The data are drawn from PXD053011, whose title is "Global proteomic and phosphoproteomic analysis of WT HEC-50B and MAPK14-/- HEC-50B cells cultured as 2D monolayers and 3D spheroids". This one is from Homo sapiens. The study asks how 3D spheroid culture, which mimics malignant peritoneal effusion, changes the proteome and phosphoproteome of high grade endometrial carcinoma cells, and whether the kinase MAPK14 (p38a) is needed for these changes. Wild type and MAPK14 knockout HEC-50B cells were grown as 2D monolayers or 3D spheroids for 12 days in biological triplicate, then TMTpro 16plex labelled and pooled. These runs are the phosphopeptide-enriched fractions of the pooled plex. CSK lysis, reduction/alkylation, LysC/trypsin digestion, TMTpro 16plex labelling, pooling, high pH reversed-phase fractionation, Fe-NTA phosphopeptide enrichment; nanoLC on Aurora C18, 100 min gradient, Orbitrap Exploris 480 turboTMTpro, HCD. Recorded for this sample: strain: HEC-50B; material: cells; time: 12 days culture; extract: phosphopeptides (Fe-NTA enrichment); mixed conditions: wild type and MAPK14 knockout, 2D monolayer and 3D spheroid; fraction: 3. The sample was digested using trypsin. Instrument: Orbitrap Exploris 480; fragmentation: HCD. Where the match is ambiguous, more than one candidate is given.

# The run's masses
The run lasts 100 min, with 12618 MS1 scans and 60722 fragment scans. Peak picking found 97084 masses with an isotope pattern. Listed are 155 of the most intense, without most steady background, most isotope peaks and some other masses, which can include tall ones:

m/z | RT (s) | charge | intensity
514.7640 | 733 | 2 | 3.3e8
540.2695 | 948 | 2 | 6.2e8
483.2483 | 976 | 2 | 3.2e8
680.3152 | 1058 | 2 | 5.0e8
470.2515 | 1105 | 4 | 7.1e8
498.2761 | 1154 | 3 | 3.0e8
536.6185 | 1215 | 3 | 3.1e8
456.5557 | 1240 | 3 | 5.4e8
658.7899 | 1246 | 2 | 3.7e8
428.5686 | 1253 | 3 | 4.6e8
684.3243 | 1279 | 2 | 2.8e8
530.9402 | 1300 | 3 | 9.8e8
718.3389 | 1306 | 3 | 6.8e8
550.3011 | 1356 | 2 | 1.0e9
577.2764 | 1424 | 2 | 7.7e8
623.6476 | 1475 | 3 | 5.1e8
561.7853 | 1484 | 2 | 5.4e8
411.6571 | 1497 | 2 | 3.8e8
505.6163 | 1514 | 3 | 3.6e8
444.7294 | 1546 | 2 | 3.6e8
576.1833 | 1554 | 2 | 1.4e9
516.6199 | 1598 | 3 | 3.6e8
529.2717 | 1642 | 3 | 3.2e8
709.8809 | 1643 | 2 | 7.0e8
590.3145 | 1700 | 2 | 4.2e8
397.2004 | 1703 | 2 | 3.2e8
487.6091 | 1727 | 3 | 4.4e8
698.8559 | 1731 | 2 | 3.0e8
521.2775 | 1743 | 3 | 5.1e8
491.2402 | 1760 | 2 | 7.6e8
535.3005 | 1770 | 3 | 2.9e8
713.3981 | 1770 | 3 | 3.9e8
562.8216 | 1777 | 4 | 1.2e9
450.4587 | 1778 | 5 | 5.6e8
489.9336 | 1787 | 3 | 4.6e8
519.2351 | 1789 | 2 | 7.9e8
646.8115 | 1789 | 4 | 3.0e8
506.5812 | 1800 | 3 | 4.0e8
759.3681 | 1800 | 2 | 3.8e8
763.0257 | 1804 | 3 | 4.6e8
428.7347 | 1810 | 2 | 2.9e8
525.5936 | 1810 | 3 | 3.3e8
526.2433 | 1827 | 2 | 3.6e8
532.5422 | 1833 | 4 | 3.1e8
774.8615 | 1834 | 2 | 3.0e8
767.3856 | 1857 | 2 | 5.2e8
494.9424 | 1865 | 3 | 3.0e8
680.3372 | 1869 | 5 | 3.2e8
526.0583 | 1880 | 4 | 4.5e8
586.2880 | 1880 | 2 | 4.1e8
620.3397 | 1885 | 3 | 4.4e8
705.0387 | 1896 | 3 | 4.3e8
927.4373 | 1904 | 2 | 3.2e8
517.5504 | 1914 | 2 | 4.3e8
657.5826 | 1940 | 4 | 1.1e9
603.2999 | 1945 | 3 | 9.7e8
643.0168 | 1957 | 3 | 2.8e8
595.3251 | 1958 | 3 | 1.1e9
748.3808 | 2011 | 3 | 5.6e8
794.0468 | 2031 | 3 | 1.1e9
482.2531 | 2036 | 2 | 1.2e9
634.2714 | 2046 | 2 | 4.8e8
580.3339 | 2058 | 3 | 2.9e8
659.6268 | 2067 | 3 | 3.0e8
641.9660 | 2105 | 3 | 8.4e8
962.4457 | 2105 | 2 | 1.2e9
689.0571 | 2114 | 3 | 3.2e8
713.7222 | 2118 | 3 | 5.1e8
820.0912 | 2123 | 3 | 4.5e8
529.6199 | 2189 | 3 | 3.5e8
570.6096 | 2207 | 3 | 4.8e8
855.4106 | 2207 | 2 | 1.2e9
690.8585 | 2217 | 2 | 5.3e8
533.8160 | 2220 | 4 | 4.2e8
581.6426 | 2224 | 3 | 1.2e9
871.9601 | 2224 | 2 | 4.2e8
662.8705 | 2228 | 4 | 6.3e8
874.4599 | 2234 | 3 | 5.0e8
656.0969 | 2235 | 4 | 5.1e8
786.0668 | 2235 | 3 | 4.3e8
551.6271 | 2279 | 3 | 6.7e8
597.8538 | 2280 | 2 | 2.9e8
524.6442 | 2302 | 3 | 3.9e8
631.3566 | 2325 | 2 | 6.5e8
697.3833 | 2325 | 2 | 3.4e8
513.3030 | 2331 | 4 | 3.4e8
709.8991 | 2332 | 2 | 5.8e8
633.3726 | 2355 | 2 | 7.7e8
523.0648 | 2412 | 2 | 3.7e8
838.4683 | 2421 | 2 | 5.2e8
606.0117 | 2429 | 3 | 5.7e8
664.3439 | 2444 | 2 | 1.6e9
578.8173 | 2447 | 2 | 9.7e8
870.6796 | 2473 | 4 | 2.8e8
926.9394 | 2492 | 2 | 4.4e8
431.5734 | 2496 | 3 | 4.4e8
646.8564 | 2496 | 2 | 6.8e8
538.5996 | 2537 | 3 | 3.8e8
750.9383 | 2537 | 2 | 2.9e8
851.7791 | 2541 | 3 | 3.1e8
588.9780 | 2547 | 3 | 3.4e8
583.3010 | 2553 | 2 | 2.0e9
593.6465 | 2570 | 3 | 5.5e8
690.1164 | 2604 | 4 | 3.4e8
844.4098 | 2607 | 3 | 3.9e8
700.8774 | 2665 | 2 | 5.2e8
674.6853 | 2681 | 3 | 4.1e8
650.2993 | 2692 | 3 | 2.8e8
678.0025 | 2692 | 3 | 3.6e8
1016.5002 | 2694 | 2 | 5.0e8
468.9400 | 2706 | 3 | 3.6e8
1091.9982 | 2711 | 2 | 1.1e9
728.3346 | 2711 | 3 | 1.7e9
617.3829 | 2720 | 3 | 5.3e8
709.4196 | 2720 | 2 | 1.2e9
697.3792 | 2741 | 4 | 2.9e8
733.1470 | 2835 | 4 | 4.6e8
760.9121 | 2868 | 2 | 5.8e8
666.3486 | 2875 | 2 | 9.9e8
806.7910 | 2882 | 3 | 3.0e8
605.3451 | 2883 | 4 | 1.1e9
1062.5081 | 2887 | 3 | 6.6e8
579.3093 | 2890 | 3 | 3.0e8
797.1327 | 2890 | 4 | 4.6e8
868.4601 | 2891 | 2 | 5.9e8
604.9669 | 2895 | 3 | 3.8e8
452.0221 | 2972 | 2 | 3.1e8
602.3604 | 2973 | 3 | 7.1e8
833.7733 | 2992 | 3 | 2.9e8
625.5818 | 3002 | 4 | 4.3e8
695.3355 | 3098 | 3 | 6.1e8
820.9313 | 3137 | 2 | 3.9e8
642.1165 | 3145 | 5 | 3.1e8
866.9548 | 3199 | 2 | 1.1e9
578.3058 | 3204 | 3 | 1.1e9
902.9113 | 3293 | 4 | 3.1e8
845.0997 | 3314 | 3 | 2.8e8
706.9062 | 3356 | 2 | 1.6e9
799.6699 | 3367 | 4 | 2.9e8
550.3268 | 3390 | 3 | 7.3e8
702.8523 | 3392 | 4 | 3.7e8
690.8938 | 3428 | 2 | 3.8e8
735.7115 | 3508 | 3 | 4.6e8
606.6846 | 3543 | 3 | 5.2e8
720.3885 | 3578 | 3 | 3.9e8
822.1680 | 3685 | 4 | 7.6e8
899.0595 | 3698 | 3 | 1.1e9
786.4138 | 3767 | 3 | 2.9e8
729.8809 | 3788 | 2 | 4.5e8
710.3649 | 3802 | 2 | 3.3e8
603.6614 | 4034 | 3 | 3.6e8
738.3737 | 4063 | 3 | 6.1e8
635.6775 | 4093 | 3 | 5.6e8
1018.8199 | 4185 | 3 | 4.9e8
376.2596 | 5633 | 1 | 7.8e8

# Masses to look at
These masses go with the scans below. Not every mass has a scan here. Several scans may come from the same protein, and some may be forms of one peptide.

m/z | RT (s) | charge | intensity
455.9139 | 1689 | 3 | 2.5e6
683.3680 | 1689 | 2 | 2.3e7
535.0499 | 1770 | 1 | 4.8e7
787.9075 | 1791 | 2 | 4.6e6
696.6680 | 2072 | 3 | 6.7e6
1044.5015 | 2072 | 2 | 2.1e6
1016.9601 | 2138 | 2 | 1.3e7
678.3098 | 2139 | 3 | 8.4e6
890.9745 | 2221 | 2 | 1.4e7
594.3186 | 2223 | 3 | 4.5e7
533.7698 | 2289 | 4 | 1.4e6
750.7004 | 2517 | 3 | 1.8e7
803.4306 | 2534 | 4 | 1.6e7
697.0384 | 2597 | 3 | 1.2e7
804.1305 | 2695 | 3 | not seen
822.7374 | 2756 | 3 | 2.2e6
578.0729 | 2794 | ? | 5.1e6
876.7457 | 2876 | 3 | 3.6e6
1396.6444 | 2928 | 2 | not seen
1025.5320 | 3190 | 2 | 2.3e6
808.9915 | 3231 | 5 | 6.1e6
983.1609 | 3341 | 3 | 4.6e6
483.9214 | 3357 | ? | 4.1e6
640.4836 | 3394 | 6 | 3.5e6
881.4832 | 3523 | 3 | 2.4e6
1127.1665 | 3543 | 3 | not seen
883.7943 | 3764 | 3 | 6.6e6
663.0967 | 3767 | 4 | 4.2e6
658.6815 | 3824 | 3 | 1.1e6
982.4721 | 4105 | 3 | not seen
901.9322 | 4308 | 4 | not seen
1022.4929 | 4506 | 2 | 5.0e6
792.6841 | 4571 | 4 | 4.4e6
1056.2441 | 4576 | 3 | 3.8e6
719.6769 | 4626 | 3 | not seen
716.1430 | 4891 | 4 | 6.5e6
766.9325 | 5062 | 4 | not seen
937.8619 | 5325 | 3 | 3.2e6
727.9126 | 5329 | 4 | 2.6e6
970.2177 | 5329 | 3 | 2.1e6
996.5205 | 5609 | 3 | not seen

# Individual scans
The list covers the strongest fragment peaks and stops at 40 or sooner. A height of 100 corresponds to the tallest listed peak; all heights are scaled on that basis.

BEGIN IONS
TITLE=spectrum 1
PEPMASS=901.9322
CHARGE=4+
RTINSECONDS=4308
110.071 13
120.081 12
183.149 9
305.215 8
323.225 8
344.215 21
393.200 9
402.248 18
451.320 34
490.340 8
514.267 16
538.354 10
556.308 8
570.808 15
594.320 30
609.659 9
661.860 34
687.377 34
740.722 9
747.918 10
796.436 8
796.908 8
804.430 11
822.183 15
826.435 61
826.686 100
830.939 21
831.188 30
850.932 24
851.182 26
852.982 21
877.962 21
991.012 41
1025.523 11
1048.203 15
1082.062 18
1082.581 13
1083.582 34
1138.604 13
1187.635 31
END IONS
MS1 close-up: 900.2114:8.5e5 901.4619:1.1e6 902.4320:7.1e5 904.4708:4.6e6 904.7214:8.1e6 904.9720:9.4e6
Fragment matches: nothing assigned
Possible peptides: no peptide assigned

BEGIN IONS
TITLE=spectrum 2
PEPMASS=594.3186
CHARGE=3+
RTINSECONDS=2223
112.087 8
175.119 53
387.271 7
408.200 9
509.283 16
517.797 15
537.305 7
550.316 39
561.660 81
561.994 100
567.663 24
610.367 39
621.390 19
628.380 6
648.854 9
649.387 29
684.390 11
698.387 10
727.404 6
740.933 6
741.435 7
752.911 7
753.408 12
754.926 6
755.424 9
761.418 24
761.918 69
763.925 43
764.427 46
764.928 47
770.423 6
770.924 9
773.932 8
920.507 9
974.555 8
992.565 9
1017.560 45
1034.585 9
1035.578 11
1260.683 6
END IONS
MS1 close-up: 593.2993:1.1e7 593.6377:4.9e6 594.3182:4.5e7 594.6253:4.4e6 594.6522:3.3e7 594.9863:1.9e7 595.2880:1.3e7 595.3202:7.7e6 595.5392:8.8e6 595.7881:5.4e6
Fragment matches: 175.119 y1 | 387.271 y3 | 550.316 b3 | 649.387 b4 | 537.305 b8^2 | 610.367 y6-98 | 1034.585 y10-98 | 517.797 y10-98^2 | 648.854 b11-98^2 | 698.387 b12-98^2 | 754.926 b13-98^2 | 621.390 a4 | 561.660 precursor-98^3 | 112.087 immonium R-17 | 561.994 precursor-98^3 isotope | 755.424 b13-98^2 isotope
Possible peptides: {"[TMTpro]-TSGVPGNRPGS[Phospho]VIR": 0.90}
Source protein: C-Jun-amino-terminal kinase-interacting protein 4 (SPAG9, O60271)

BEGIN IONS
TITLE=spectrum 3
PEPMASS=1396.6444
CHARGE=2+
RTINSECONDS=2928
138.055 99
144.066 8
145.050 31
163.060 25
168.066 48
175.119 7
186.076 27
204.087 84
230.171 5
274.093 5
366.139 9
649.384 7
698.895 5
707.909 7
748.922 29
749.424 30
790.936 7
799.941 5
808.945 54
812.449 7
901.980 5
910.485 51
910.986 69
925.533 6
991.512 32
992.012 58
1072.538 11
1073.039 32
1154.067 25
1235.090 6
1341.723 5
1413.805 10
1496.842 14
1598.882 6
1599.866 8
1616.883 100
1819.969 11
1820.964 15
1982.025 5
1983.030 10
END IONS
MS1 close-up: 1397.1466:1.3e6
Fragment matches: 175.119 y1 | 649.384 b4 | 812.449 b5 | 925.533 b6 | 138.055 oxonium HexNAc fragment | 144.066 oxonium HexNAc fragment | 168.066 oxonium HexNAc-2H2O | 186.076 oxonium HexNAc-H2O | 204.087 oxonium HexNAc | 366.139 oxonium HexHexNAc | 808.945 Y1^2 | 910.485 Y2^2 | 991.512 Y3^2 | 1072.538 Y4^2 | 1413.805 Y0 | 1616.883 Y1 | 1819.969 Y2 | 1982.025 Y3 | 910.986 Y2^2 isotope | 992.012 Y3^2 isotope | 1820.964 Y2 isotope | 1983.030 Y3 isotope
Possible peptides: {"[TMTpro]-GSLSYLN[Glycan:HexNAc2Hex6]VTR": 0.90}
Source protein: Cathepsin D (CTSD, P07339)

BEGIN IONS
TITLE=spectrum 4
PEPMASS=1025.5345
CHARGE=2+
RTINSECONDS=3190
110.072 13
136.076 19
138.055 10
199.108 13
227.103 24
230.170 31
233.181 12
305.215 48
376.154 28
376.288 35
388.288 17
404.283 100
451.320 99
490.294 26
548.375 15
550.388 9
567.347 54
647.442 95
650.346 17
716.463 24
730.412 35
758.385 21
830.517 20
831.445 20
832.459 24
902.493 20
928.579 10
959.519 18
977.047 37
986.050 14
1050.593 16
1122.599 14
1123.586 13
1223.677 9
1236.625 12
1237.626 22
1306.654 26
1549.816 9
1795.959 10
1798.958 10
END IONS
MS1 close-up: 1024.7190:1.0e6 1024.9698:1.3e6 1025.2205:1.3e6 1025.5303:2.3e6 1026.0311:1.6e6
Fragment matches: 451.320 y1 | 550.388 y2 | 647.442 y3 | 404.283 b1 | 567.347 b2 | 730.412 b3 | 902.493 b5 | 959.519 b6 | 1236.625 b8 | 716.463 y4-98 | 1050.593 y7-98 | 376.288 a1 | 136.076 immonium Y | 305.215 tag ion
Possible peptides: {"[TMTpro]-VYYTAGYNS[Phospho]PVK[TMTpro]": 0.99}
Source protein: Heme-binding protein 2 (HEBP2, Q9Y5Z4)

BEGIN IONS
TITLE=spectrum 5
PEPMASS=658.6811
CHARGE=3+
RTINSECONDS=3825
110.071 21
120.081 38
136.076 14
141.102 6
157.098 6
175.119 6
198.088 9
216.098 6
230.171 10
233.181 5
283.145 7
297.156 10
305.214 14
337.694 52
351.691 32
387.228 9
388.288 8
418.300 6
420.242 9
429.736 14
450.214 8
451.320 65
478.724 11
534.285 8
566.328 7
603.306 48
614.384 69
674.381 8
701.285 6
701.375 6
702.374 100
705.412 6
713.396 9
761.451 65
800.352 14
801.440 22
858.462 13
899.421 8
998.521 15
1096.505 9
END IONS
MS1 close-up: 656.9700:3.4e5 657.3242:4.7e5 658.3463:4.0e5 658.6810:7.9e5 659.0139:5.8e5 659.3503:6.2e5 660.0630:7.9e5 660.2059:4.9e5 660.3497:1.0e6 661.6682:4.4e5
Fragment matches: 451.320 y1 | 614.384 y2 | 761.451 y3 | 420.242 b1 | 534.285 b3 | 701.285 b4 | 800.352 b5 | 899.421 b6 | 603.306 b4-98 | 702.374 b5-98 | 801.440 b6-98 | 858.462 b7-98 | 1096.505 b9-18 | 157.098 int. VG | 198.088 int. GAS-18 | 216.098 int. GAS | 120.081 immonium F | 136.076 immonium Y | 305.214 tag ion
Possible peptides: {"[TMTpro]-DGGS[Phospho]VVGASVFYK[TMTpro]": 0.99}
Source protein: C-Jun-amino-terminal kinase-interacting protein 4 (SPAG9, O60271)

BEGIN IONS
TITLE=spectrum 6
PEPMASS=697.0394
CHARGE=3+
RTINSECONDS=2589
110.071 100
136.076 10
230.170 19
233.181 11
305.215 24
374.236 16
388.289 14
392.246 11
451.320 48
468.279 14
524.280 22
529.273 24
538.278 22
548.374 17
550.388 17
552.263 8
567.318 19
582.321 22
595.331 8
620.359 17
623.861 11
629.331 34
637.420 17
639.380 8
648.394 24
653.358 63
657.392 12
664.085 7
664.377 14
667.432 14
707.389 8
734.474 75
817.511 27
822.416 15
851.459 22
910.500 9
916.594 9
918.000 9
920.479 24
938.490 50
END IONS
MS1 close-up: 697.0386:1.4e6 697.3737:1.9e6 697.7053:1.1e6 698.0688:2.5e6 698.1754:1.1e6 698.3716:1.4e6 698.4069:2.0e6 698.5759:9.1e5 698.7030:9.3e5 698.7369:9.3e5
Fragment matches: 451.320 y1 | 550.388 y2 | 637.420 y3 | 734.474 y4 | 468.279 b1 | 582.321 b2 | 653.358 b3 | 851.459 b5 | 938.490 b6 | 538.278 b7^2 | 817.511 y5-98 | 920.479 b6-18 | 529.273 b7-18^2 | 629.331 b9-98^2 | 910.500 a6 | 664.377 precursor-98^3 | 110.071 immonium H | 136.076 immonium Y | 305.215 tag ion
Possible peptides: {"[TMTpro]-YNAPTSHVT[Phospho]PSVK[TMTpro]": 0.99}
Source protein: C-Jun-amino-terminal kinase-interacting protein 4 (SPAG9, O60271)

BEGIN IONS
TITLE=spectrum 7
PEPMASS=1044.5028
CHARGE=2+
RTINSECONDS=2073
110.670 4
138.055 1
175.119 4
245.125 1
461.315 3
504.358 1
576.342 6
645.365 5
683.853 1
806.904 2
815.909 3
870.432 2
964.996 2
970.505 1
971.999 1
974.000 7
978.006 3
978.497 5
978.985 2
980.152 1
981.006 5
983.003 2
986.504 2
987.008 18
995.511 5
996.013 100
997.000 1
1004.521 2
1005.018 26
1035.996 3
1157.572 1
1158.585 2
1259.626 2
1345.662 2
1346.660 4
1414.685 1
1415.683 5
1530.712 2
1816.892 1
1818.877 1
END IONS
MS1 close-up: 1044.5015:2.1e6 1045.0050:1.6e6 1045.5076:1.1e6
Fragment matches: 175.119 y1 | 870.432 y8 | 1157.572 y11 | 1345.662 y13 | 461.315 b1 | 576.342 b2 | 245.125 y2-17 | 1414.685 y14-98 | 645.365 b3-98 | 995.511 precursor-98^2 | 1035.996 precursor-17^2 | 1158.585 y11 isotope
Possible peptides: {"[TMTpro]-RDS[Phospho]STSTVSSAYTVSR": 0.85}
Source protein: Isoform 2 of Zinc finger protein GLI2 (GLI2, P10070-2) (or a close relative)

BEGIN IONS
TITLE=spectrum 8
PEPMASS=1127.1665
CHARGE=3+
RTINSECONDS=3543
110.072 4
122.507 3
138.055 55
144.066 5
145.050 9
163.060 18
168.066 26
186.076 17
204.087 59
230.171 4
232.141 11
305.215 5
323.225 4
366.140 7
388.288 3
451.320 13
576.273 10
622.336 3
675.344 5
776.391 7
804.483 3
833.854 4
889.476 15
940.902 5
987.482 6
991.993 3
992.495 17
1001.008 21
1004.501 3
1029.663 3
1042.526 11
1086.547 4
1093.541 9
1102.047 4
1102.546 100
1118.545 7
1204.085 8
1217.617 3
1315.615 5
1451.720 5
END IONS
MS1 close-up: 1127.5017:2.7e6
Fragment matches: 232.141 y2 | 576.273 y5 | 675.344 y6 | 776.391 y7 | 889.476 y8 | 1004.501 y9 | 1118.545 y10 | 1217.617 y11 | 1451.720 y13 | 987.482 y9-17 | 138.055 oxonium HexNAc fragment | 144.066 oxonium HexNAc fragment | 168.066 oxonium HexNAc-2H2O | 186.076 oxonium HexNAc-H2O | 204.087 oxonium HexNAc | 366.140 oxonium HexHexNAc | 1001.008 Y0^2 | 1102.546 Y1^2 | 1204.085 Y2^2 | 305.215 tag ion
Possible peptides: {"[TMTpro]-N[Glycan:HexNAc2Hex6]MSFVNDLTVTQDGR": 0.90}
Source protein: Adipocyte plasma membrane-associated protein (APMAP, Q9HDC9)

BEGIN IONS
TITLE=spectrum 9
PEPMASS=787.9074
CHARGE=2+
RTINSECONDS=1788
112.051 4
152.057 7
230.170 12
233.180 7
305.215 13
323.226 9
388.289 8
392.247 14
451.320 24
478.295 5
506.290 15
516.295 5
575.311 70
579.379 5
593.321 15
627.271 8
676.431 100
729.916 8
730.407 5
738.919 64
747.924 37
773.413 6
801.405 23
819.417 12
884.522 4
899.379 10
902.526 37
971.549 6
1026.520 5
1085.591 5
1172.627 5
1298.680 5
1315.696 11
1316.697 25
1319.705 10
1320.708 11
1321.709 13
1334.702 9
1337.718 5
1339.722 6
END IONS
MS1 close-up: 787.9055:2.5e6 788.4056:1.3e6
Fragment matches: 451.320 y1 | 579.379 y2 | 676.431 y3 | 902.526 y5 | 392.247 b1 | 506.290 b2 | 899.379 b5 | 884.522 y5-18 | 971.549 y6-98 | 1085.591 y7-98 | 575.311 b3-98 | 801.405 b5-98 | 1026.520 b7-98 | 478.295 a2 | 738.919 precursor-98^2 | 305.215 tag ion
Possible peptides: {"[TMTpro]-SNS[Phospho]PEPQK[TMTpro]": 0.99}
Source protein: C-Jun-amino-terminal kinase-interacting protein 4 (SPAG9, O60271)

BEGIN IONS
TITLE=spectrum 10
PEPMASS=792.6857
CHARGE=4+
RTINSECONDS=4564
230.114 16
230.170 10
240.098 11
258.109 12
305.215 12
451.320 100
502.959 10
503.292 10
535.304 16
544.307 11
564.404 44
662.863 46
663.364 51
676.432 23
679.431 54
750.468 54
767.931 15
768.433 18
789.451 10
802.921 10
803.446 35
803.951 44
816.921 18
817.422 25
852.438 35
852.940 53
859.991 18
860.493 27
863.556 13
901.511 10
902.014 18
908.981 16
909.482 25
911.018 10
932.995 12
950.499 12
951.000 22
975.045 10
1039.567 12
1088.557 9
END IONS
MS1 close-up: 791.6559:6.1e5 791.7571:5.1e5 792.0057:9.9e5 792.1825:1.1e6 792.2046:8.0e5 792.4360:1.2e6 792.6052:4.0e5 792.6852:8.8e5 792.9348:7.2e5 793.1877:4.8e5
Fragment matches: 451.320 y1 | 564.404 y2 | 679.431 y3 | 750.468 y4 | 863.556 y5 | 535.304 b2 | 544.307 b7^2 | 816.921 b12^2 | 852.438 b13^2 | 908.981 b14^2 | 662.863 b10-98^2 | 767.931 b12-98^2 | 803.446 b13-98^2 | 859.991 b14-98^2 | 950.499 b15-18^2 | 951.000 b15-17^2 | 230.114 int. TQ | 240.098 int. QE-18 | 258.109 int. QE | 305.215 tag ion | 663.364 b10-98^2 isotope | 768.433 b12-98^2 isotope | 803.951 b13-98^2 isotope | 817.422 b12^2 isotope | 852.940 b13^2 isotope | 860.493 b14-98^2 isotope | 909.482 b14^2 isotope
Possible peptides: {"[TMTpro]-TEPEGLRPAS[Phospho]PLALTQEQLADLK[TMTpro] picked at isotope +2": 0.98}
Source protein: Isoform 2 of Zinc finger protein GLI2 (GLI2, P10070-2)

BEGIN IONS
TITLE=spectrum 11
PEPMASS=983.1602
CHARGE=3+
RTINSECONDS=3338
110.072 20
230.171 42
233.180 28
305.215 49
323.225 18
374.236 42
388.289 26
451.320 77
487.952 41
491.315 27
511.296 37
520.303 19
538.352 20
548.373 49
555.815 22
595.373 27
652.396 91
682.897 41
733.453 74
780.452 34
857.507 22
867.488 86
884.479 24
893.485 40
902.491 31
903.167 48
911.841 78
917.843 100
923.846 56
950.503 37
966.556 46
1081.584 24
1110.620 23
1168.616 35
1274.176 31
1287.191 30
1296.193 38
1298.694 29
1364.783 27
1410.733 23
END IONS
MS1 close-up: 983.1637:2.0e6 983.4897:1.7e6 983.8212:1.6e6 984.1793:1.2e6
Fragment matches: 451.320 y1 | 538.352 y2 | 595.373 y3 | 652.396 y4 | 780.452 y5 | 867.488 y6 | 966.556 y7 | 1081.584 y8 | 1168.616 y9 | 1410.733 y11 | 511.296 b2-98 | 950.503 precursor-98^3 | 110.072 immonium H | 305.215 tag ion
Possible peptides: {"[TMTpro]-S[Phospho]HTS[Phospho]LK[TMTpro]DELSDVSQGGSK[TMTpro]": 0.65, "[TMTpro]-S[Phospho]HT[Phospho]SLK[TMTpro]DELSDVSQGGSK[TMTpro]": 0.30}
The doubt is over which residue is modified.
Source protein: a variant or close relative of C-Jun-amino-terminal kinase-interacting protein 4 (SPAG9, O60271)

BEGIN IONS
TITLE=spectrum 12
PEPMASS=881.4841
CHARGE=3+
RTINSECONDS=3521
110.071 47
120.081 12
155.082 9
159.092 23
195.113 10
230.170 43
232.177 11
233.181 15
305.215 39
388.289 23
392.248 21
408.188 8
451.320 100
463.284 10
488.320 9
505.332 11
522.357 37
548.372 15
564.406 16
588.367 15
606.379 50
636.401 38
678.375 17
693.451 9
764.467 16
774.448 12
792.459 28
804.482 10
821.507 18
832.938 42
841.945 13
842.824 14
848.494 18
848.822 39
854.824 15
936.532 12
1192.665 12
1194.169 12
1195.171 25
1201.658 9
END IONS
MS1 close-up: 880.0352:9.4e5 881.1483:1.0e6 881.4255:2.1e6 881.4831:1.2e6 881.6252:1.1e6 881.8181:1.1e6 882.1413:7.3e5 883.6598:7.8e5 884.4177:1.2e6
Fragment matches: 451.320 y1 | 564.406 y2 | 693.451 y3 | 821.507 y4 | 936.532 y5 | 392.248 b1 | 463.284 b2 | 678.375 b4 | 804.482 y4-17 | 848.494 precursor-98^3 | 305.215 tag ion | 848.822 precursor-98^3 isotope
Possible peptides: {"[TMTpro]-SASQS[Phospho]SLDK[TMTpro]LDQELK[TMTpro] picked at isotope +1": 0.65, "[TMTpro]-SASQSS[Phospho]LDK[TMTpro]LDQELK[TMTpro] picked at isotope +1": 0.30}
The doubt is over which residue is modified.
Source protein: C-Jun-amino-terminal kinase-interacting protein 4 (SPAG9, O60271)

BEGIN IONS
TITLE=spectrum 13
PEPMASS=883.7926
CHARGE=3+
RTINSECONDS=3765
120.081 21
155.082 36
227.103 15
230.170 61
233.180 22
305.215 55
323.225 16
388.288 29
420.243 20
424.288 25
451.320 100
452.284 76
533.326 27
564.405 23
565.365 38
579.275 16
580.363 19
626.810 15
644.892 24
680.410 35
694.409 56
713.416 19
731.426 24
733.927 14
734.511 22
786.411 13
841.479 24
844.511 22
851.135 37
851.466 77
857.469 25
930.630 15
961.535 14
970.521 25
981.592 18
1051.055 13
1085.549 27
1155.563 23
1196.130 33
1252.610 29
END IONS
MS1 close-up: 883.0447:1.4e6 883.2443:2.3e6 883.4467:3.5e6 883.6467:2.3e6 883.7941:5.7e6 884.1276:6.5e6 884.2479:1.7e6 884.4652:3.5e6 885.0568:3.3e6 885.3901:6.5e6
Fragment matches: 451.320 y1 | 452.284 b1 | 565.365 b2 | 694.409 b3 | 841.479 b4 | 970.521 b5 | 1085.549 b6 | 733.927 y7-98^2 | 424.288 a1 | 851.135 precursor-98^3 | 120.081 immonium F | 305.215 tag ion | 851.466 precursor-98^3 isotope
Possible peptides: {"[TMTpro]-FIEFEDS[Phospho]QEQEK[TMTpro]K[TMTpro]": 0.98}
Source protein: C-Jun-amino-terminal kinase-interacting protein 4 (SPAG9, O60271)

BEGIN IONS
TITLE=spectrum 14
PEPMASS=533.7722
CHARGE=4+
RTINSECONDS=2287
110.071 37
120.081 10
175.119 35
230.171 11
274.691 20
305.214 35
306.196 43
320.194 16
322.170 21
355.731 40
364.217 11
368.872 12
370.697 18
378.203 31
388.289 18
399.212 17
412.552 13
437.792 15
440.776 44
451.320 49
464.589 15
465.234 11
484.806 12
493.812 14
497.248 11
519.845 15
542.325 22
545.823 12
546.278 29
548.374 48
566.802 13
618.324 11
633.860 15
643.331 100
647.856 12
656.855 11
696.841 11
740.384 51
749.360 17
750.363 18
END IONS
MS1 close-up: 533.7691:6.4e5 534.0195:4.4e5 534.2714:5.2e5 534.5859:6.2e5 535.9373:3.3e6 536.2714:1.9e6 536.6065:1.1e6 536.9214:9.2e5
Fragment matches: 175.119 y1 | 399.212 y3 | 546.278 y4 | 643.331 y5 | 322.170 y5^2 | 740.384 y6 | 370.697 y6^2 | 566.802 b7^2 | 378.203 b7^3 | 696.841 b9^2 | 497.248 b10^3 | 440.776 b5-98^2 | 647.856 b9-98^2 | 110.071 immonium H | 120.081 immonium F | 305.214 tag ion
Possible peptides: {"[TMTpro]-RPPRS[Phospho]PGMEPPFSHR": 0.99}
Source protein: Telomerase protein component 1 (TEP1, Q99973)

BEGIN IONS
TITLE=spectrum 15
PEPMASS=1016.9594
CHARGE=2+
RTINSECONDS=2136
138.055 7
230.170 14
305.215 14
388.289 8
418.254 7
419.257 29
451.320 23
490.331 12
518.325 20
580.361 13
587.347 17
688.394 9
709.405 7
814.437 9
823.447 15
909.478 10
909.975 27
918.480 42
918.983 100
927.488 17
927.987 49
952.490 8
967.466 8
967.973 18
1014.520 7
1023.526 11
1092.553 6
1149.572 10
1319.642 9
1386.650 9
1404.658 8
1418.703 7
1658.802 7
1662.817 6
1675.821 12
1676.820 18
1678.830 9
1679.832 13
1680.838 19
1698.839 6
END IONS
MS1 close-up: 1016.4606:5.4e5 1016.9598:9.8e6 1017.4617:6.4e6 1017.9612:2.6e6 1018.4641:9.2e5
Fragment matches: 451.320 y1 | 580.361 y2 | 709.405 y3 | 823.447 y4 | 952.490 y5 | 1023.526 y6 | 419.257 b1 | 518.325 b2 | 1092.553 y7-98 | 1149.572 y8-98 | 587.347 b3-98 | 688.394 b4-98 | 490.331 a2 | 967.973 precursor-98^2 | 305.215 tag ion
Possible peptides: {"[TMTpro]-NVS[Phospho]TGS[Phospho]AENEEK[TMTpro]": 0.90, "[TMTpro]-NVST[Phospho]GS[Phospho]AENEEK[TMTpro]": 0.10}
The doubt is over which residue is modified.
Source protein: C-Jun-amino-terminal kinase-interacting protein 4 (SPAG9, O60271)

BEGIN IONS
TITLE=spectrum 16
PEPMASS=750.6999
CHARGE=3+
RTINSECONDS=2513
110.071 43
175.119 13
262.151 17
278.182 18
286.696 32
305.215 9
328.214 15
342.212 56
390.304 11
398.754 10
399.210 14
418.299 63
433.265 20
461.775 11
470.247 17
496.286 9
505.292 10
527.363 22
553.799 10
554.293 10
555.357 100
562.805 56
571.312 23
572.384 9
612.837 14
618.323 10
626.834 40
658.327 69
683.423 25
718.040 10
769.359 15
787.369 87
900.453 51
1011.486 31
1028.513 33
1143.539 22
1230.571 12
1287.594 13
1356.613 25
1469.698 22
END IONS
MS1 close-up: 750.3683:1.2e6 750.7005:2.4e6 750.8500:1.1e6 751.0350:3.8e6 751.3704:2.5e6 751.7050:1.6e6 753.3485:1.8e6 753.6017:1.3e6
Fragment matches: 175.119 y1 | 262.151 y2 | 399.210 y3 | 470.247 y4 | 658.327 y6 | 787.369 y7 | 900.453 y8 | 1028.513 y9 | 1143.539 y10 | 1230.571 y11 | 1287.594 y12 | 418.299 b1 | 555.357 b2 | 278.182 b2^2 | 683.423 b3 | 342.212 b3^2 | 398.754 b4^2 | 769.359 y7-18 | 1011.486 y9-17 | 1356.613 y13-98 | 1469.698 y14-98 | 433.265 b5-98^2 | 461.775 b6-98^2 | 505.292 b7-98^2 | 562.805 b8-98^2 | 626.834 b9-98^2 | 390.304 a1 | 527.363 a2 | 718.040 precursor-98^3 | 110.071 immonium H | 305.215 tag ion
Possible peptides: {"[TMTpro]-LHQLS[Phospho]GSDQLESTAHSR": 0.99}
Source protein: C-Jun-amino-terminal kinase-interacting protein 4 (SPAG9, O60271)

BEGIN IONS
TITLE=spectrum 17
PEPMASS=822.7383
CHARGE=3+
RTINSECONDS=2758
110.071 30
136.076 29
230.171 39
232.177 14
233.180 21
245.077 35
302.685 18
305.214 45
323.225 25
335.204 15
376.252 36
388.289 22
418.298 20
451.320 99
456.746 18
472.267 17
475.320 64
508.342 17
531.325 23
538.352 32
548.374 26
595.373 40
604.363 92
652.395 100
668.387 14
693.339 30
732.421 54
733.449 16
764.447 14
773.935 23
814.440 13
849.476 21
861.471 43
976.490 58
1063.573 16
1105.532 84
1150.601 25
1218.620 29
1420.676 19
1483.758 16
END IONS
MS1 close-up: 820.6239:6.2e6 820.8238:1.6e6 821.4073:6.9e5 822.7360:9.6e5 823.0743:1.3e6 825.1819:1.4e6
Fragment matches: 451.320 y1 | 538.352 y2 | 595.373 y3 | 652.395 y4 | 376.252 b1 | 475.320 b2 | 604.363 b3 | 732.421 b4 | 861.471 b5 | 976.490 b6 | 1105.532 b7 | 1218.620 b8 | 1420.676 b10 | 849.476 y6-98 | 1063.573 y8-98 | 1150.601 y9-98 | 245.077 int. ED | 305.214 tag ion
Possible peptides: {"[TMTpro]-AVEQEDELSDVS[Phospho]QGGSK[TMTpro]": 0.99}
Source protein: C-Jun-amino-terminal kinase-interacting protein 4 (SPAG9, O60271)

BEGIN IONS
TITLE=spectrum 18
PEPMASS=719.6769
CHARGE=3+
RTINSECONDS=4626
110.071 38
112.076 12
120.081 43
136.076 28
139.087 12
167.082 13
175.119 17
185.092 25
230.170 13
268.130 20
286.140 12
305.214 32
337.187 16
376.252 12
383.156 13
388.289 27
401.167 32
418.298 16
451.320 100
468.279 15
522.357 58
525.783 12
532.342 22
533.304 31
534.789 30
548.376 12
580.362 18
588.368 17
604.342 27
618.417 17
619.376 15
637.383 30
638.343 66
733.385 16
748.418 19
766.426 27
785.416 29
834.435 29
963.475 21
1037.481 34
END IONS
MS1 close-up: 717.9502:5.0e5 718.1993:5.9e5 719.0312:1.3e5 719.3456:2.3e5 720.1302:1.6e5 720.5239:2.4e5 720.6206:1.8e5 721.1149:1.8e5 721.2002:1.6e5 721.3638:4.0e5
Fragment matches: 175.119 y1 | 533.304 y5 | 604.342 y6 | 733.385 y7 | 834.435 y8 | 963.475 y9 | 376.252 b1 | 638.343 b3 | 785.416 b4 | 120.081 immonium F | 305.214 tag ion
Possible peptides: {"[TMTpro]-AFDFLS[Phospho]EETEASLASR": 0.99}
Source protein: C-Jun-amino-terminal kinase-interacting protein 4 (SPAG9, O60271)

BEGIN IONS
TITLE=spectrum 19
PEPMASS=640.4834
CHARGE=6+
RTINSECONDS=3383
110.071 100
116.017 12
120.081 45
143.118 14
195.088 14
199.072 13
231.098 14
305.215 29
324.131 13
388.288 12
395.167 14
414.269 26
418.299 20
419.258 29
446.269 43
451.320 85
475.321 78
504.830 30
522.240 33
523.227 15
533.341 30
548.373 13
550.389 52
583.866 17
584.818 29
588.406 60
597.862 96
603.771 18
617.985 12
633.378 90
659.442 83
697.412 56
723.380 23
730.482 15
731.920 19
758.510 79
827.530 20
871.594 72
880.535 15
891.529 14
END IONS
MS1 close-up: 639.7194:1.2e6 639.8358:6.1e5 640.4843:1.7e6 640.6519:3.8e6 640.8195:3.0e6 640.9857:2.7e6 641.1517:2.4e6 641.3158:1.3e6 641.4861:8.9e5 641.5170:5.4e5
Fragment matches: nothing assigned
Possible peptides: no reliable match

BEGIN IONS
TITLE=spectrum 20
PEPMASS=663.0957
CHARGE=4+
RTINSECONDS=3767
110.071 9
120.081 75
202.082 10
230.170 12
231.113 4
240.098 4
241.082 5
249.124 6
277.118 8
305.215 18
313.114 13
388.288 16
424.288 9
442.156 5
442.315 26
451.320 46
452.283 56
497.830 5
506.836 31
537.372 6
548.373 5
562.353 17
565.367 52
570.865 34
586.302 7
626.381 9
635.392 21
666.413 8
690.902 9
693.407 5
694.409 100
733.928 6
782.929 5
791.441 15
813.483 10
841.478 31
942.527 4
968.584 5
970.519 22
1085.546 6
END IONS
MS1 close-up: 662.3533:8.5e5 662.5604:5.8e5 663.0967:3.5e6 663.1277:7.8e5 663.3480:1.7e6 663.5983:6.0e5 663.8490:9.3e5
Same neutral mass as scan 13, in a different charge state and at about the same time. Recurring here: scan 13's b1, b2, b3, b4, b5, b6 and y1.
Fragment matches: 451.320 y1 | 442.315 y2^2 | 506.836 y3^2 | 570.865 y4^2 | 635.392 y5^2 | 452.283 b1 | 565.367 b2 | 694.409 b3 | 841.478 b4 | 970.519 b5 | 1085.546 b6 | 497.830 y3-18^2 | 562.353 y4-17^2 | 626.381 y5-18^2 | 690.902 y6-17^2 | 733.928 y7-98^2 | 791.441 y8-98^2 | 424.288 a1 | 537.372 a2 | 666.413 a3 | 813.483 a4 | 942.527 a5 | 249.124 int. EF-28 | 277.118 int. EF | 120.081 immonium F | 305.215 tag ion
Possible peptides: {"[TMTpro]-FIEFEDS[Phospho]QEQEK[TMTpro]K[TMTpro]": 0.99}
Source protein: C-Jun-amino-terminal kinase-interacting protein 4 (SPAG9, O60271)

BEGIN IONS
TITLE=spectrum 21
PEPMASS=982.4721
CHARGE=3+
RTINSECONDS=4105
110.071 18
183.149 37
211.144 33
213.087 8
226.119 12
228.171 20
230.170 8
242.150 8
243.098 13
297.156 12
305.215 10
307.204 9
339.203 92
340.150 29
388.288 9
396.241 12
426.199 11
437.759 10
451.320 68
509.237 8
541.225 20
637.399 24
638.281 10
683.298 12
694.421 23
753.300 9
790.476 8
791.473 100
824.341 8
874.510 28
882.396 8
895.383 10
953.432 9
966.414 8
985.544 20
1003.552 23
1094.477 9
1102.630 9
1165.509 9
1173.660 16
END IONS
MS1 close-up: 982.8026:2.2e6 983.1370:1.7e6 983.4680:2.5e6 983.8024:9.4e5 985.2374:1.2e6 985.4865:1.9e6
Fragment matches: 451.320 y1 | 637.399 y2 | 694.421 y3 | 791.473 y4 | 396.241 y4^2 | 243.098 b2 | 340.150 b3 | 339.203 y3-17^2 | 874.510 y5-98 | 437.759 y5-98^2 | 1003.552 y6-98 | 1102.630 y7-98 | 1173.660 y8-98 | 183.149 int. PL-28 | 211.144 int. PL | 213.087 int. PD | 226.119 int. QP | 242.150 int. LQ | 297.156 int. PGAA | 426.199 int. PGAAE | 509.237 int. PDPGAA | 541.225 int. PGAAED | 305.215 tag ion
Possible peptides: {"[Acetyl]-AEPLQPDPGAAEDAAAQAVET[Phospho]PGWK[TMTpro]": 0.90}
Source protein: Heme-binding protein 2 (HEBP2, Q9Y5Z4)

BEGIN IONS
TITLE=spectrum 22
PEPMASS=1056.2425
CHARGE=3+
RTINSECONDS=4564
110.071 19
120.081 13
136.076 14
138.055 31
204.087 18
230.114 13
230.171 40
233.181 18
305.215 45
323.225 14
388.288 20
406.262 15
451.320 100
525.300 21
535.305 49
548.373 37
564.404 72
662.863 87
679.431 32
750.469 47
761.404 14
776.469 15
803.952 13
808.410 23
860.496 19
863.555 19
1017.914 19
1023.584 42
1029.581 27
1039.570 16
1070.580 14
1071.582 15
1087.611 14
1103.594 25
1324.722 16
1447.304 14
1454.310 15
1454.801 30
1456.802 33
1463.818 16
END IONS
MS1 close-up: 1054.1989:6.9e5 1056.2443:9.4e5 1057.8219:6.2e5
Fragment matches: 451.320 y1 | 564.404 y2 | 679.431 y3 | 750.469 y4 | 863.555 y5 | 406.262 b1 | 535.305 b2 | 761.404 b4 | 1087.611 b7 | 1070.580 b7-17 | 1324.722 b10-98 | 662.863 b10-98^2 | 808.410 b12-17^2 | 230.114 int. TQ | 305.215 tag ion | 1071.582 b7-17 isotope
Possible peptides: {"[TMTpro]-TEPEGLRPAS[Phospho]PLALTQEQLADLK[TMTpro] picked at isotope +1": 0.90}
Source protein: Isoform 2 of Zinc finger protein GLI2 (GLI2, P10070-2)

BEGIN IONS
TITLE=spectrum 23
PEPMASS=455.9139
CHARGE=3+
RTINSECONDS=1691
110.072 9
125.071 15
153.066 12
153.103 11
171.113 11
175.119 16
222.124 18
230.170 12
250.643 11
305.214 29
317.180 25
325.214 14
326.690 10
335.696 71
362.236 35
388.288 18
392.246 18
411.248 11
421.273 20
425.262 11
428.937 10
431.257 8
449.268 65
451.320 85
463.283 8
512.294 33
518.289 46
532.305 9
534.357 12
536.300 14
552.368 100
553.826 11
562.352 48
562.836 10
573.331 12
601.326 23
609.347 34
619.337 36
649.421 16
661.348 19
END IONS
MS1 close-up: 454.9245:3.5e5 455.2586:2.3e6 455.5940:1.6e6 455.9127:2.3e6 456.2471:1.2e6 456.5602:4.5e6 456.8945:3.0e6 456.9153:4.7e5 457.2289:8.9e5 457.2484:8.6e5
Fragment matches: 451.320 y1 | 552.368 y2 | 649.421 y3 | 325.214 y3^2 | 362.236 b1 | 449.268 b2 | 536.300 b3 | 534.357 y2-18 | 431.257 b2-18 | 518.289 b3-18 | 619.337 b4-98 | 421.273 a2 | 305.214 tag ion
Possible peptides: {"[TMTpro]-GSST[Phospho]PTK[TMTpro]": 0.85}
Source protein: C-Jun-amino-terminal kinase-interacting protein 4 (SPAG9, O60271)

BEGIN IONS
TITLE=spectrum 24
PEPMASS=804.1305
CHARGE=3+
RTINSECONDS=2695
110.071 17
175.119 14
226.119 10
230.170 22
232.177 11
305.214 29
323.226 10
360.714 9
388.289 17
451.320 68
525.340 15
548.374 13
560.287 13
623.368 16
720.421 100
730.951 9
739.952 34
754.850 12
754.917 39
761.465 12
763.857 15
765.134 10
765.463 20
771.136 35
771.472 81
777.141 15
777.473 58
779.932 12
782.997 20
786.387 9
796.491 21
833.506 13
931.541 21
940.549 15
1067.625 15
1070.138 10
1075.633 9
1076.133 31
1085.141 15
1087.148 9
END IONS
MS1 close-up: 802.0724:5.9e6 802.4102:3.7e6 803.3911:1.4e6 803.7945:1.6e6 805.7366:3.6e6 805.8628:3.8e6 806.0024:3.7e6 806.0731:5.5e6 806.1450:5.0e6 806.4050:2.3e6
Fragment matches: 451.320 y1 | 623.368 y3 | 720.421 y4 | 360.714 y4^2 | 833.506 y5 | 525.340 b4-98^2 | 739.952 b8-98^2 | 779.932 b8-18^2 | 796.491 b9-98^2 | 771.136 precursor-98^3 | 305.214 tag ion | 771.472 precursor-98^3 isotope
Possible peptides: {"[TMTpro]-K[TMTpro]RSS[Phospho]TLSQLPGDK[TMTpro] picked at isotope +1": 0.60, "[TMTpro]-K[TMTpro]RS[Phospho]STLSQLPGDK[TMTpro] picked at isotope +1": 0.25}
The doubt is over which residue is modified.
Source protein: C-Jun-amino-terminal kinase-interacting protein 4 (SPAG9, O60271)

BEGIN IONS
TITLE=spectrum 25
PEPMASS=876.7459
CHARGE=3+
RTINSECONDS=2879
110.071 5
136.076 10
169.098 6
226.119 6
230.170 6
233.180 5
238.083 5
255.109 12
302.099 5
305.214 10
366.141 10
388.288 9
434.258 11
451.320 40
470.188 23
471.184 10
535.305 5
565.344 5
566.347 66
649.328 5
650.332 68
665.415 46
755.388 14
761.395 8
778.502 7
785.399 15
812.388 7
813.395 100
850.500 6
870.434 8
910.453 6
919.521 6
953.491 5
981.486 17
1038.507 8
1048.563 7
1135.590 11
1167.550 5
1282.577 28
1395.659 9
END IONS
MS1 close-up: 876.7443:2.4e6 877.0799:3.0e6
Fragment matches: 451.320 y1 | 566.347 y2 | 665.415 y3 | 850.500 y5 | 434.258 b1 | 535.305 b2 | 650.332 b3 | 813.395 b4 | 910.453 b5 | 981.486 b6 | 1038.507 b7 | 1167.550 b8 | 1282.577 b9 | 1395.659 b10 | 919.521 y6-98 | 1048.563 y7-98 | 1135.590 y8-98 | 785.399 a4 | 953.491 a6 | 169.098 int. PA | 226.119 int. PAG | 302.099 int. GED | 470.188 int. PAGED | 136.076 immonium Y | 305.214 tag ion
Possible peptides: {"[TMTpro]-ETDYPAGEDLSES[Phospho]GQVDK[TMTpro]": 0.90, "[TMTpro]-ETDYPAGEDLS[Phospho]ESGQVDK[TMTpro]": 0.05}
The doubt is over which residue is modified.
Source protein: C-Jun-amino-terminal kinase-interacting protein 4 (SPAG9, O60271)

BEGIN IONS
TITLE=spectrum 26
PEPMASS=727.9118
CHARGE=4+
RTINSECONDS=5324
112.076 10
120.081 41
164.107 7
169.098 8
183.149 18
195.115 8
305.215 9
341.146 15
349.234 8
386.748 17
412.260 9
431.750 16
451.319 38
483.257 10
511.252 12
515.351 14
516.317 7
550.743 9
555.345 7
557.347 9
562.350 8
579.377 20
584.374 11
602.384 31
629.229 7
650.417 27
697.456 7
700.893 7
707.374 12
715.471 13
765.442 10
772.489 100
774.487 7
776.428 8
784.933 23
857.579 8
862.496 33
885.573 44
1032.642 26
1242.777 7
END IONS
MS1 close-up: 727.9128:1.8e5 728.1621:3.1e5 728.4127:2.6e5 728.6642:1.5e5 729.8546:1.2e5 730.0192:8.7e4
Fragment matches: 451.319 y1 | 579.377 y2 | 650.417 y3 | 765.442 y4 | 862.496 y5 | 431.750 y5^2 | 515.351 b2 | 602.384 b3 | 715.471 b4 | 772.489 b5 | 885.573 b6 | 1032.642 b7 | 1242.777 b9 | 562.350 y2-17 | 700.893 y11-98^2 | 784.933 y13-98^2 | 584.374 b3-18 | 697.456 b4-18 | 857.579 a6 | 169.098 int. PA | 341.146 int. PAGD | 511.252 int. PAGDGL | 120.081 immonium F | 305.215 tag ion
Possible peptides: {"[TMTpro]-PISLGIFPLPAGDGLLT[Phospho]PDAQK[TMTpro]": 0.99}
Source protein: C-Jun-amino-terminal kinase-interacting protein 4 (SPAG9, O60271)

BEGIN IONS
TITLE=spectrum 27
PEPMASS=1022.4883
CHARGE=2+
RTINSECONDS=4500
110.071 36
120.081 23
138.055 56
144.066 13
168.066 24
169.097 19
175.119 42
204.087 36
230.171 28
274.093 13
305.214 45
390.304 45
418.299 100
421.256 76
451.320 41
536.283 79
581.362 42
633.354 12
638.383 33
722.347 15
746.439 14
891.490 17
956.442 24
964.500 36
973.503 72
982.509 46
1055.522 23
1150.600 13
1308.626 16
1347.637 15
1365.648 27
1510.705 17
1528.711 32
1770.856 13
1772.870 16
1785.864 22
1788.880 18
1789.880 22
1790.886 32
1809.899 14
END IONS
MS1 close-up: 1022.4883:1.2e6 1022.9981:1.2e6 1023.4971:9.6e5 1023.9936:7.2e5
Fragment matches: 175.119 y1 | 421.256 y3 | 536.283 y4 | 722.347 y6 | 956.442 y8 | 1055.522 y9 | 418.299 b1 | 581.362 b2 | 638.383 b3 | 1308.626 y12-98 | 1365.648 y13-98 | 1528.711 y14-98 | 891.490 b6-98 | 390.304 a1 | 973.503 precursor-98^2 | 120.081 immonium F | 305.214 tag ion
Possible peptides: {"[TMTpro]-LYGPSS[Phospho]VSFADDFVR": 0.60, "[TMTpro]-LYGPS[Phospho]SVSFADDFVR": 0.35}
The doubt is over which residue is modified.
Source protein: Serpin H1 (SERPINH1, P50454)

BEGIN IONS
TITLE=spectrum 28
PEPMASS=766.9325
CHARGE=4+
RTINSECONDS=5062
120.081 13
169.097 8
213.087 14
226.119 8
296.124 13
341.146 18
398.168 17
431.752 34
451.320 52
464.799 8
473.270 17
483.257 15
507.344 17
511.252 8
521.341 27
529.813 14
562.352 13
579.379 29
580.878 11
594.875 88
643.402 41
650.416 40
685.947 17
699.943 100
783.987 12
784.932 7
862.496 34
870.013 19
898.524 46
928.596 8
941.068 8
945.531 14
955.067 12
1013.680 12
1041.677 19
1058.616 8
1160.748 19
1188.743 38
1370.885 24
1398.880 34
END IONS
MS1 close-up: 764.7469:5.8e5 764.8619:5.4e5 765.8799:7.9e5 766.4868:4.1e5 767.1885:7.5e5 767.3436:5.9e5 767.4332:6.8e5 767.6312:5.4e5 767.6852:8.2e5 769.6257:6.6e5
Compared with scan 26, the neutral mass is about 156.08 Da heavier. Recurring here: scan 26's y1, y2, y3, y5 and y5^2. Moved by the same mass: scan 26's b6 to 1041.677 (b7 here), b7 to 1188.743 (b8 here), b9 to 1398.880 (b10 here).
Fragment matches: 451.320 y1 | 579.379 y2 | 650.416 y3 | 862.496 y5 | 431.752 y5^2 | 928.596 b6 | 464.799 b6^2 | 1041.677 b7 | 521.341 b7^2 | 1188.743 b8 | 594.875 b8^2 | 643.402 b9^2 | 1398.880 b10 | 699.943 b10^2 | 783.987 b12^2 | 870.013 b14^2 | 898.524 b15^2 | 955.067 b16^2 | 562.352 y2-17 | 945.531 y6-98 | 473.270 y6-98^2 | 1058.616 y7-98 | 529.813 y7-98^2 | 784.932 y13-98^2 | 1013.680 a7 | 1160.748 a8 | 1370.885 a10 | 169.097 int. PA | 213.087 int. PD | 226.119 int. PAG | 341.146 int. PAGD | 398.168 int. PAGDG | 511.252 int. PAGDGL | 120.081 immonium F
Possible peptides: {"[TMTpro]-RPISLGIFPLPAGDGLLT[Phospho]PDAQK[TMTpro]": 0.99}
Source protein: C-Jun-amino-terminal kinase-interacting protein 4 (SPAG9, O60271)

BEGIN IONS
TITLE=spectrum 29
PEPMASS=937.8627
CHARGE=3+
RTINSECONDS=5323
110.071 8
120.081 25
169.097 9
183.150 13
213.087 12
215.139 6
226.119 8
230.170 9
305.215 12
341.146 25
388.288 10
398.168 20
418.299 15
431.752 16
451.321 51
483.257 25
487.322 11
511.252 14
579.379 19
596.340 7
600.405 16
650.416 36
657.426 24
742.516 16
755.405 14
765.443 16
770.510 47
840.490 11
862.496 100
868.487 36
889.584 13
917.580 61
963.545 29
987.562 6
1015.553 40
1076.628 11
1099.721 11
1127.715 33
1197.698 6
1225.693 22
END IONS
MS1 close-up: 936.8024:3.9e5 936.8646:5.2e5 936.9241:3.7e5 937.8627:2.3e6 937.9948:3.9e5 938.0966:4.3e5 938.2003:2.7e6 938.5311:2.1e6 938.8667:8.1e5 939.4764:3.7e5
Relative to scan 26, the neutral mass is about 97.05 Da lighter. The peaks in common include that scan's y1, y2, y3, y4, y5 and y5^2. Shifted by that mass: that scan's b2 to 418.299 (b1 here).
Fragment matches: 451.321 y1 | 579.379 y2 | 650.416 y3 | 765.443 y4 | 862.496 y5 | 431.752 y5^2 | 963.545 y6 | 1076.628 y7 | 418.299 b1 | 755.405 b4 | 868.487 b5 | 1015.553 b6 | 1225.693 b8 | 487.322 b2-98 | 600.405 b3-98 | 657.426 b4-98 | 770.510 b5-98 | 917.580 b6-98 | 1127.715 b8-98 | 840.490 a5 | 987.562 a6 | 1197.698 a8 | 169.097 int. PA | 213.087 int. PD | 215.139 int. LT | 226.119 int. PAG | 341.146 int. PAGD | 398.168 int. PAGDG | 511.252 int. PAGDGL | 120.081 immonium F | 305.215 tag ion
Possible peptides: {"[TMTpro]-IS[Phospho]LGIFPLPAGDGLLTPDAQK[TMTpro]": 0.99}
Source protein: C-Jun-amino-terminal kinase-interacting protein 4 (SPAG9, O60271)

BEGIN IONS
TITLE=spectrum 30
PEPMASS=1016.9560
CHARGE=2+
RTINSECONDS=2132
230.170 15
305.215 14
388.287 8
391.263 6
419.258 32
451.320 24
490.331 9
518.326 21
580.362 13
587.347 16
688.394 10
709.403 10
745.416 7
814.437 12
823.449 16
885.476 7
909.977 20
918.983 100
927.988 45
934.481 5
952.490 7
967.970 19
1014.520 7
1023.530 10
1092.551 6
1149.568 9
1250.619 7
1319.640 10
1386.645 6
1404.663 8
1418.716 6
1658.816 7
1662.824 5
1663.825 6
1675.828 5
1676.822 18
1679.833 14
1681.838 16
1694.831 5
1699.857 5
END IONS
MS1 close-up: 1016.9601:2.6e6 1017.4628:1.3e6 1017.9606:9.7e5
The same precursor as scan 15 and at about the same time. Recurring here: that scan's b1, b2, y1, y2, y3, y4, y5 and y6.
Fragment matches: 451.320 y1 | 580.362 y2 | 709.403 y3 | 823.449 y4 | 952.490 y5 | 1023.530 y6 | 419.258 b1 | 518.326 b2 | 934.481 y5-18 | 1092.551 y7-98 | 1149.568 y8-98 | 1250.619 y9-98 | 587.347 b3-98 | 688.394 b4-98 | 745.416 b5-98 | 391.263 a1 | 490.331 a2 | 967.970 precursor-98^2 | 305.215 tag ion
Possible peptides: {"[TMTpro]-NVS[Phospho]TGS[Phospho]AENEEK[TMTpro]": 0.98}
Source protein: C-Jun-amino-terminal kinase-interacting protein 4 (SPAG9, O60271)

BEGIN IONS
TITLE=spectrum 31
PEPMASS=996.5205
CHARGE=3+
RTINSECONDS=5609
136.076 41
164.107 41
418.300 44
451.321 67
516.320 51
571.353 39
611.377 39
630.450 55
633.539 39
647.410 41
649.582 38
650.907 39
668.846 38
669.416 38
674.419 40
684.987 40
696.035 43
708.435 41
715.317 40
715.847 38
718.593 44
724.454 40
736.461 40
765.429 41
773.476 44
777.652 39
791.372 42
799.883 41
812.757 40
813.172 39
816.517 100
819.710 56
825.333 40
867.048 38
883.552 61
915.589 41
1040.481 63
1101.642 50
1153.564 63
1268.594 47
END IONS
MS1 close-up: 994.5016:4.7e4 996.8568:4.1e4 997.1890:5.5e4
Fragment matches: 765.429 y7 | 1040.481 y9 | 1153.564 y10 | 1268.594 y11 | 418.300 b1 | 630.450 b3 | 816.517 b5 | 915.589 b6 | 1101.642 b8 | 136.076 immonium Y
Possible peptides: {"[TMTpro]-ILVEGVGEVQEYVDIC[Carbamidomethyl]DYAVGLSR": 0.90}
Source protein: Alpha-aminoadipic semialdehyde dehydrogenase (ALDH7A1, P49419)

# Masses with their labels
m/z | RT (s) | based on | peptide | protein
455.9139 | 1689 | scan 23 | [TMTpro]-GSST[Phospho]PTK[TMTpro] | SPAG9
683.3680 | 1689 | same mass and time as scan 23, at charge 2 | [TMTpro]-GSST[Phospho]PTK[TMTpro] | SPAG9
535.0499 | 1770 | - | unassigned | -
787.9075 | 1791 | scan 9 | [TMTpro]-SNS[Phospho]PEPQK[TMTpro] | SPAG9
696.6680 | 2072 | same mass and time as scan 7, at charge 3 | [TMTpro]-RDS[Phospho]STSTVSSAYTVSR | GLI2 (or a close relative)
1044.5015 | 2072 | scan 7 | [TMTpro]-RDS[Phospho]STSTVSSAYTVSR | GLI2 (or a close relative)
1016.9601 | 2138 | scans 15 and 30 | [TMTpro]-NVS[Phospho]TGS[Phospho]AENEEK[TMTpro] | SPAG9
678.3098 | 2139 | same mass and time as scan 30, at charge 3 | [TMTpro]-NVS[Phospho]TGS[Phospho]AENEEK[TMTpro] | SPAG9
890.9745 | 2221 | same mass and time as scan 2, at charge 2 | [TMTpro]-TSGVPGNRPGS[Phospho]VIR | SPAG9
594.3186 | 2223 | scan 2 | [TMTpro]-TSGVPGNRPGS[Phospho]VIR | SPAG9
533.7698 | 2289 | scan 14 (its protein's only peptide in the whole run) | [TMTpro]-RPPRS[Phospho]PGMEPPFSHR | TEP1 (rests on one peptide)
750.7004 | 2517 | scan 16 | [TMTpro]-LHQLS[Phospho]GSDQLESTAHSR | SPAG9
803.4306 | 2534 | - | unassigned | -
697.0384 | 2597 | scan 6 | [TMTpro]-YNAPTSHVT[Phospho]PSVK[TMTpro] | SPAG9
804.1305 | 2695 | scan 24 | [TMTpro]-K[TMTpro]RSS[Phospho]TLSQLPGDK[TMTpro] picked at isotope +1 (site uncertain) | SPAG9
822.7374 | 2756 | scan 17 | [TMTpro]-AVEQEDELSDVS[Phospho]QGGSK[TMTpro] | SPAG9
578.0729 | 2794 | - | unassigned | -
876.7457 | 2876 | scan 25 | [TMTpro]-ETDYPAGEDLSES[Phospho]GQVDK[TMTpro] (site uncertain) | SPAG9
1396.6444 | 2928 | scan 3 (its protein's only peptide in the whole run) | [TMTpro]-GSLSYLN[Glycan:HexNAc2Hex6]VTR | CTSD (rests on one peptide)
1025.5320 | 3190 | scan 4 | [TMTpro]-VYYTAGYNS[Phospho]PVK[TMTpro] | HEBP2
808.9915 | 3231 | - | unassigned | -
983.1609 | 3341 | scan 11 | [TMTpro]-S[Phospho]HTS[Phospho]LK[TMTpro]DELSDVSQGGSK[TMTpro] (site uncertain) | a variant or close relative of SPAG9
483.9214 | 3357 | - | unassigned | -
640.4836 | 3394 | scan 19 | unassigned | -
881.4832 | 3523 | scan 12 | [TMTpro]-SASQS[Phospho]SLDK[TMTpro]LDQELK[TMTpro] picked at isotope +1 (site uncertain) | SPAG9
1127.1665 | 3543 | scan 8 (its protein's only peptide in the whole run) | [TMTpro]-N[Glycan:HexNAc2Hex6]MSFVNDLTVTQDGR | APMAP (rests on one peptide)
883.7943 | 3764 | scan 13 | [TMTpro]-FIEFEDS[Phospho]QEQEK[TMTpro]K[TMTpro] | SPAG9
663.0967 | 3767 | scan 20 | [TMTpro]-FIEFEDS[Phospho]QEQEK[TMTpro]K[TMTpro] | SPAG9
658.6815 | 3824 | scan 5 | [TMTpro]-DGGS[Phospho]VVGASVFYK[TMTpro] | SPAG9
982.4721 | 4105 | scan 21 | [Acetyl]-AEPLQPDPGAAEDAAAQAVET[Phospho]PGWK[TMTpro] | HEBP2
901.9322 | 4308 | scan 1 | unassigned | -
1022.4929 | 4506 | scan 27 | [TMTpro]-LYGPSS[Phospho]VSFADDFVR (site uncertain) | SERPINH1
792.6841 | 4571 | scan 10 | [TMTpro]-TEPEGLRPAS[Phospho]PLALTQEQLADLK[TMTpro] picked at isotope +2 | GLI2
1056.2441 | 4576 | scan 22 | [TMTpro]-TEPEGLRPAS[Phospho]PLALTQEQLADLK[TMTpro] picked at isotope +1 | GLI2
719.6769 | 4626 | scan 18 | [TMTpro]-AFDFLS[Phospho]EETEASLASR | SPAG9
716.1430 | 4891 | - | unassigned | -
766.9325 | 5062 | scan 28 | [TMTpro]-RPISLGIFPLPAGDGLLT[Phospho]PDAQK[TMTpro] | SPAG9
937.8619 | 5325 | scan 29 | [TMTpro]-IS[Phospho]LGIFPLPAGDGLLTPDAQK[TMTpro] | SPAG9
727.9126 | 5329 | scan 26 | [TMTpro]-PISLGIFPLPAGDGLLT[Phospho]PDAQK[TMTpro] | SPAG9
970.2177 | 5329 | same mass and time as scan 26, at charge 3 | [TMTpro]-PISLGIFPLPAGDGLLT[Phospho]PDAQK[TMTpro] | SPAG9
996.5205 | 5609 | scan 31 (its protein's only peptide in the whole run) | [TMTpro]-ILVEGVGEVQEYVDIC[Carbamidomethyl]DYAVGLSR | ALDH7A1 (rests on one peptide)

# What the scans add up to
- Scans 2, 5, 6, 9, 11, 12, 13, 15, 16, 17, 18, 20, 23, 24, 25, 26, 28, 29 and 30: 17 peptides of C-Jun-amino-terminal kinase-interacting protein 4 (SPAG9, O60271) or of its close relatives.
- Scans 4 and 21: 2 peptides of Heme-binding protein 2 (HEBP2, Q9Y5Z4). These scans cover residues 2-26 and 173-184 of its 205 residues.
- Scans 7, 10 and 22: 2 peptides of Isoform 2 of Zinc finger protein GLI2 (GLI2, P10070-2). These scans cover residues 51-73 and 461-476 of its 1241 residues. 1 of the peptides could also come from a close relative.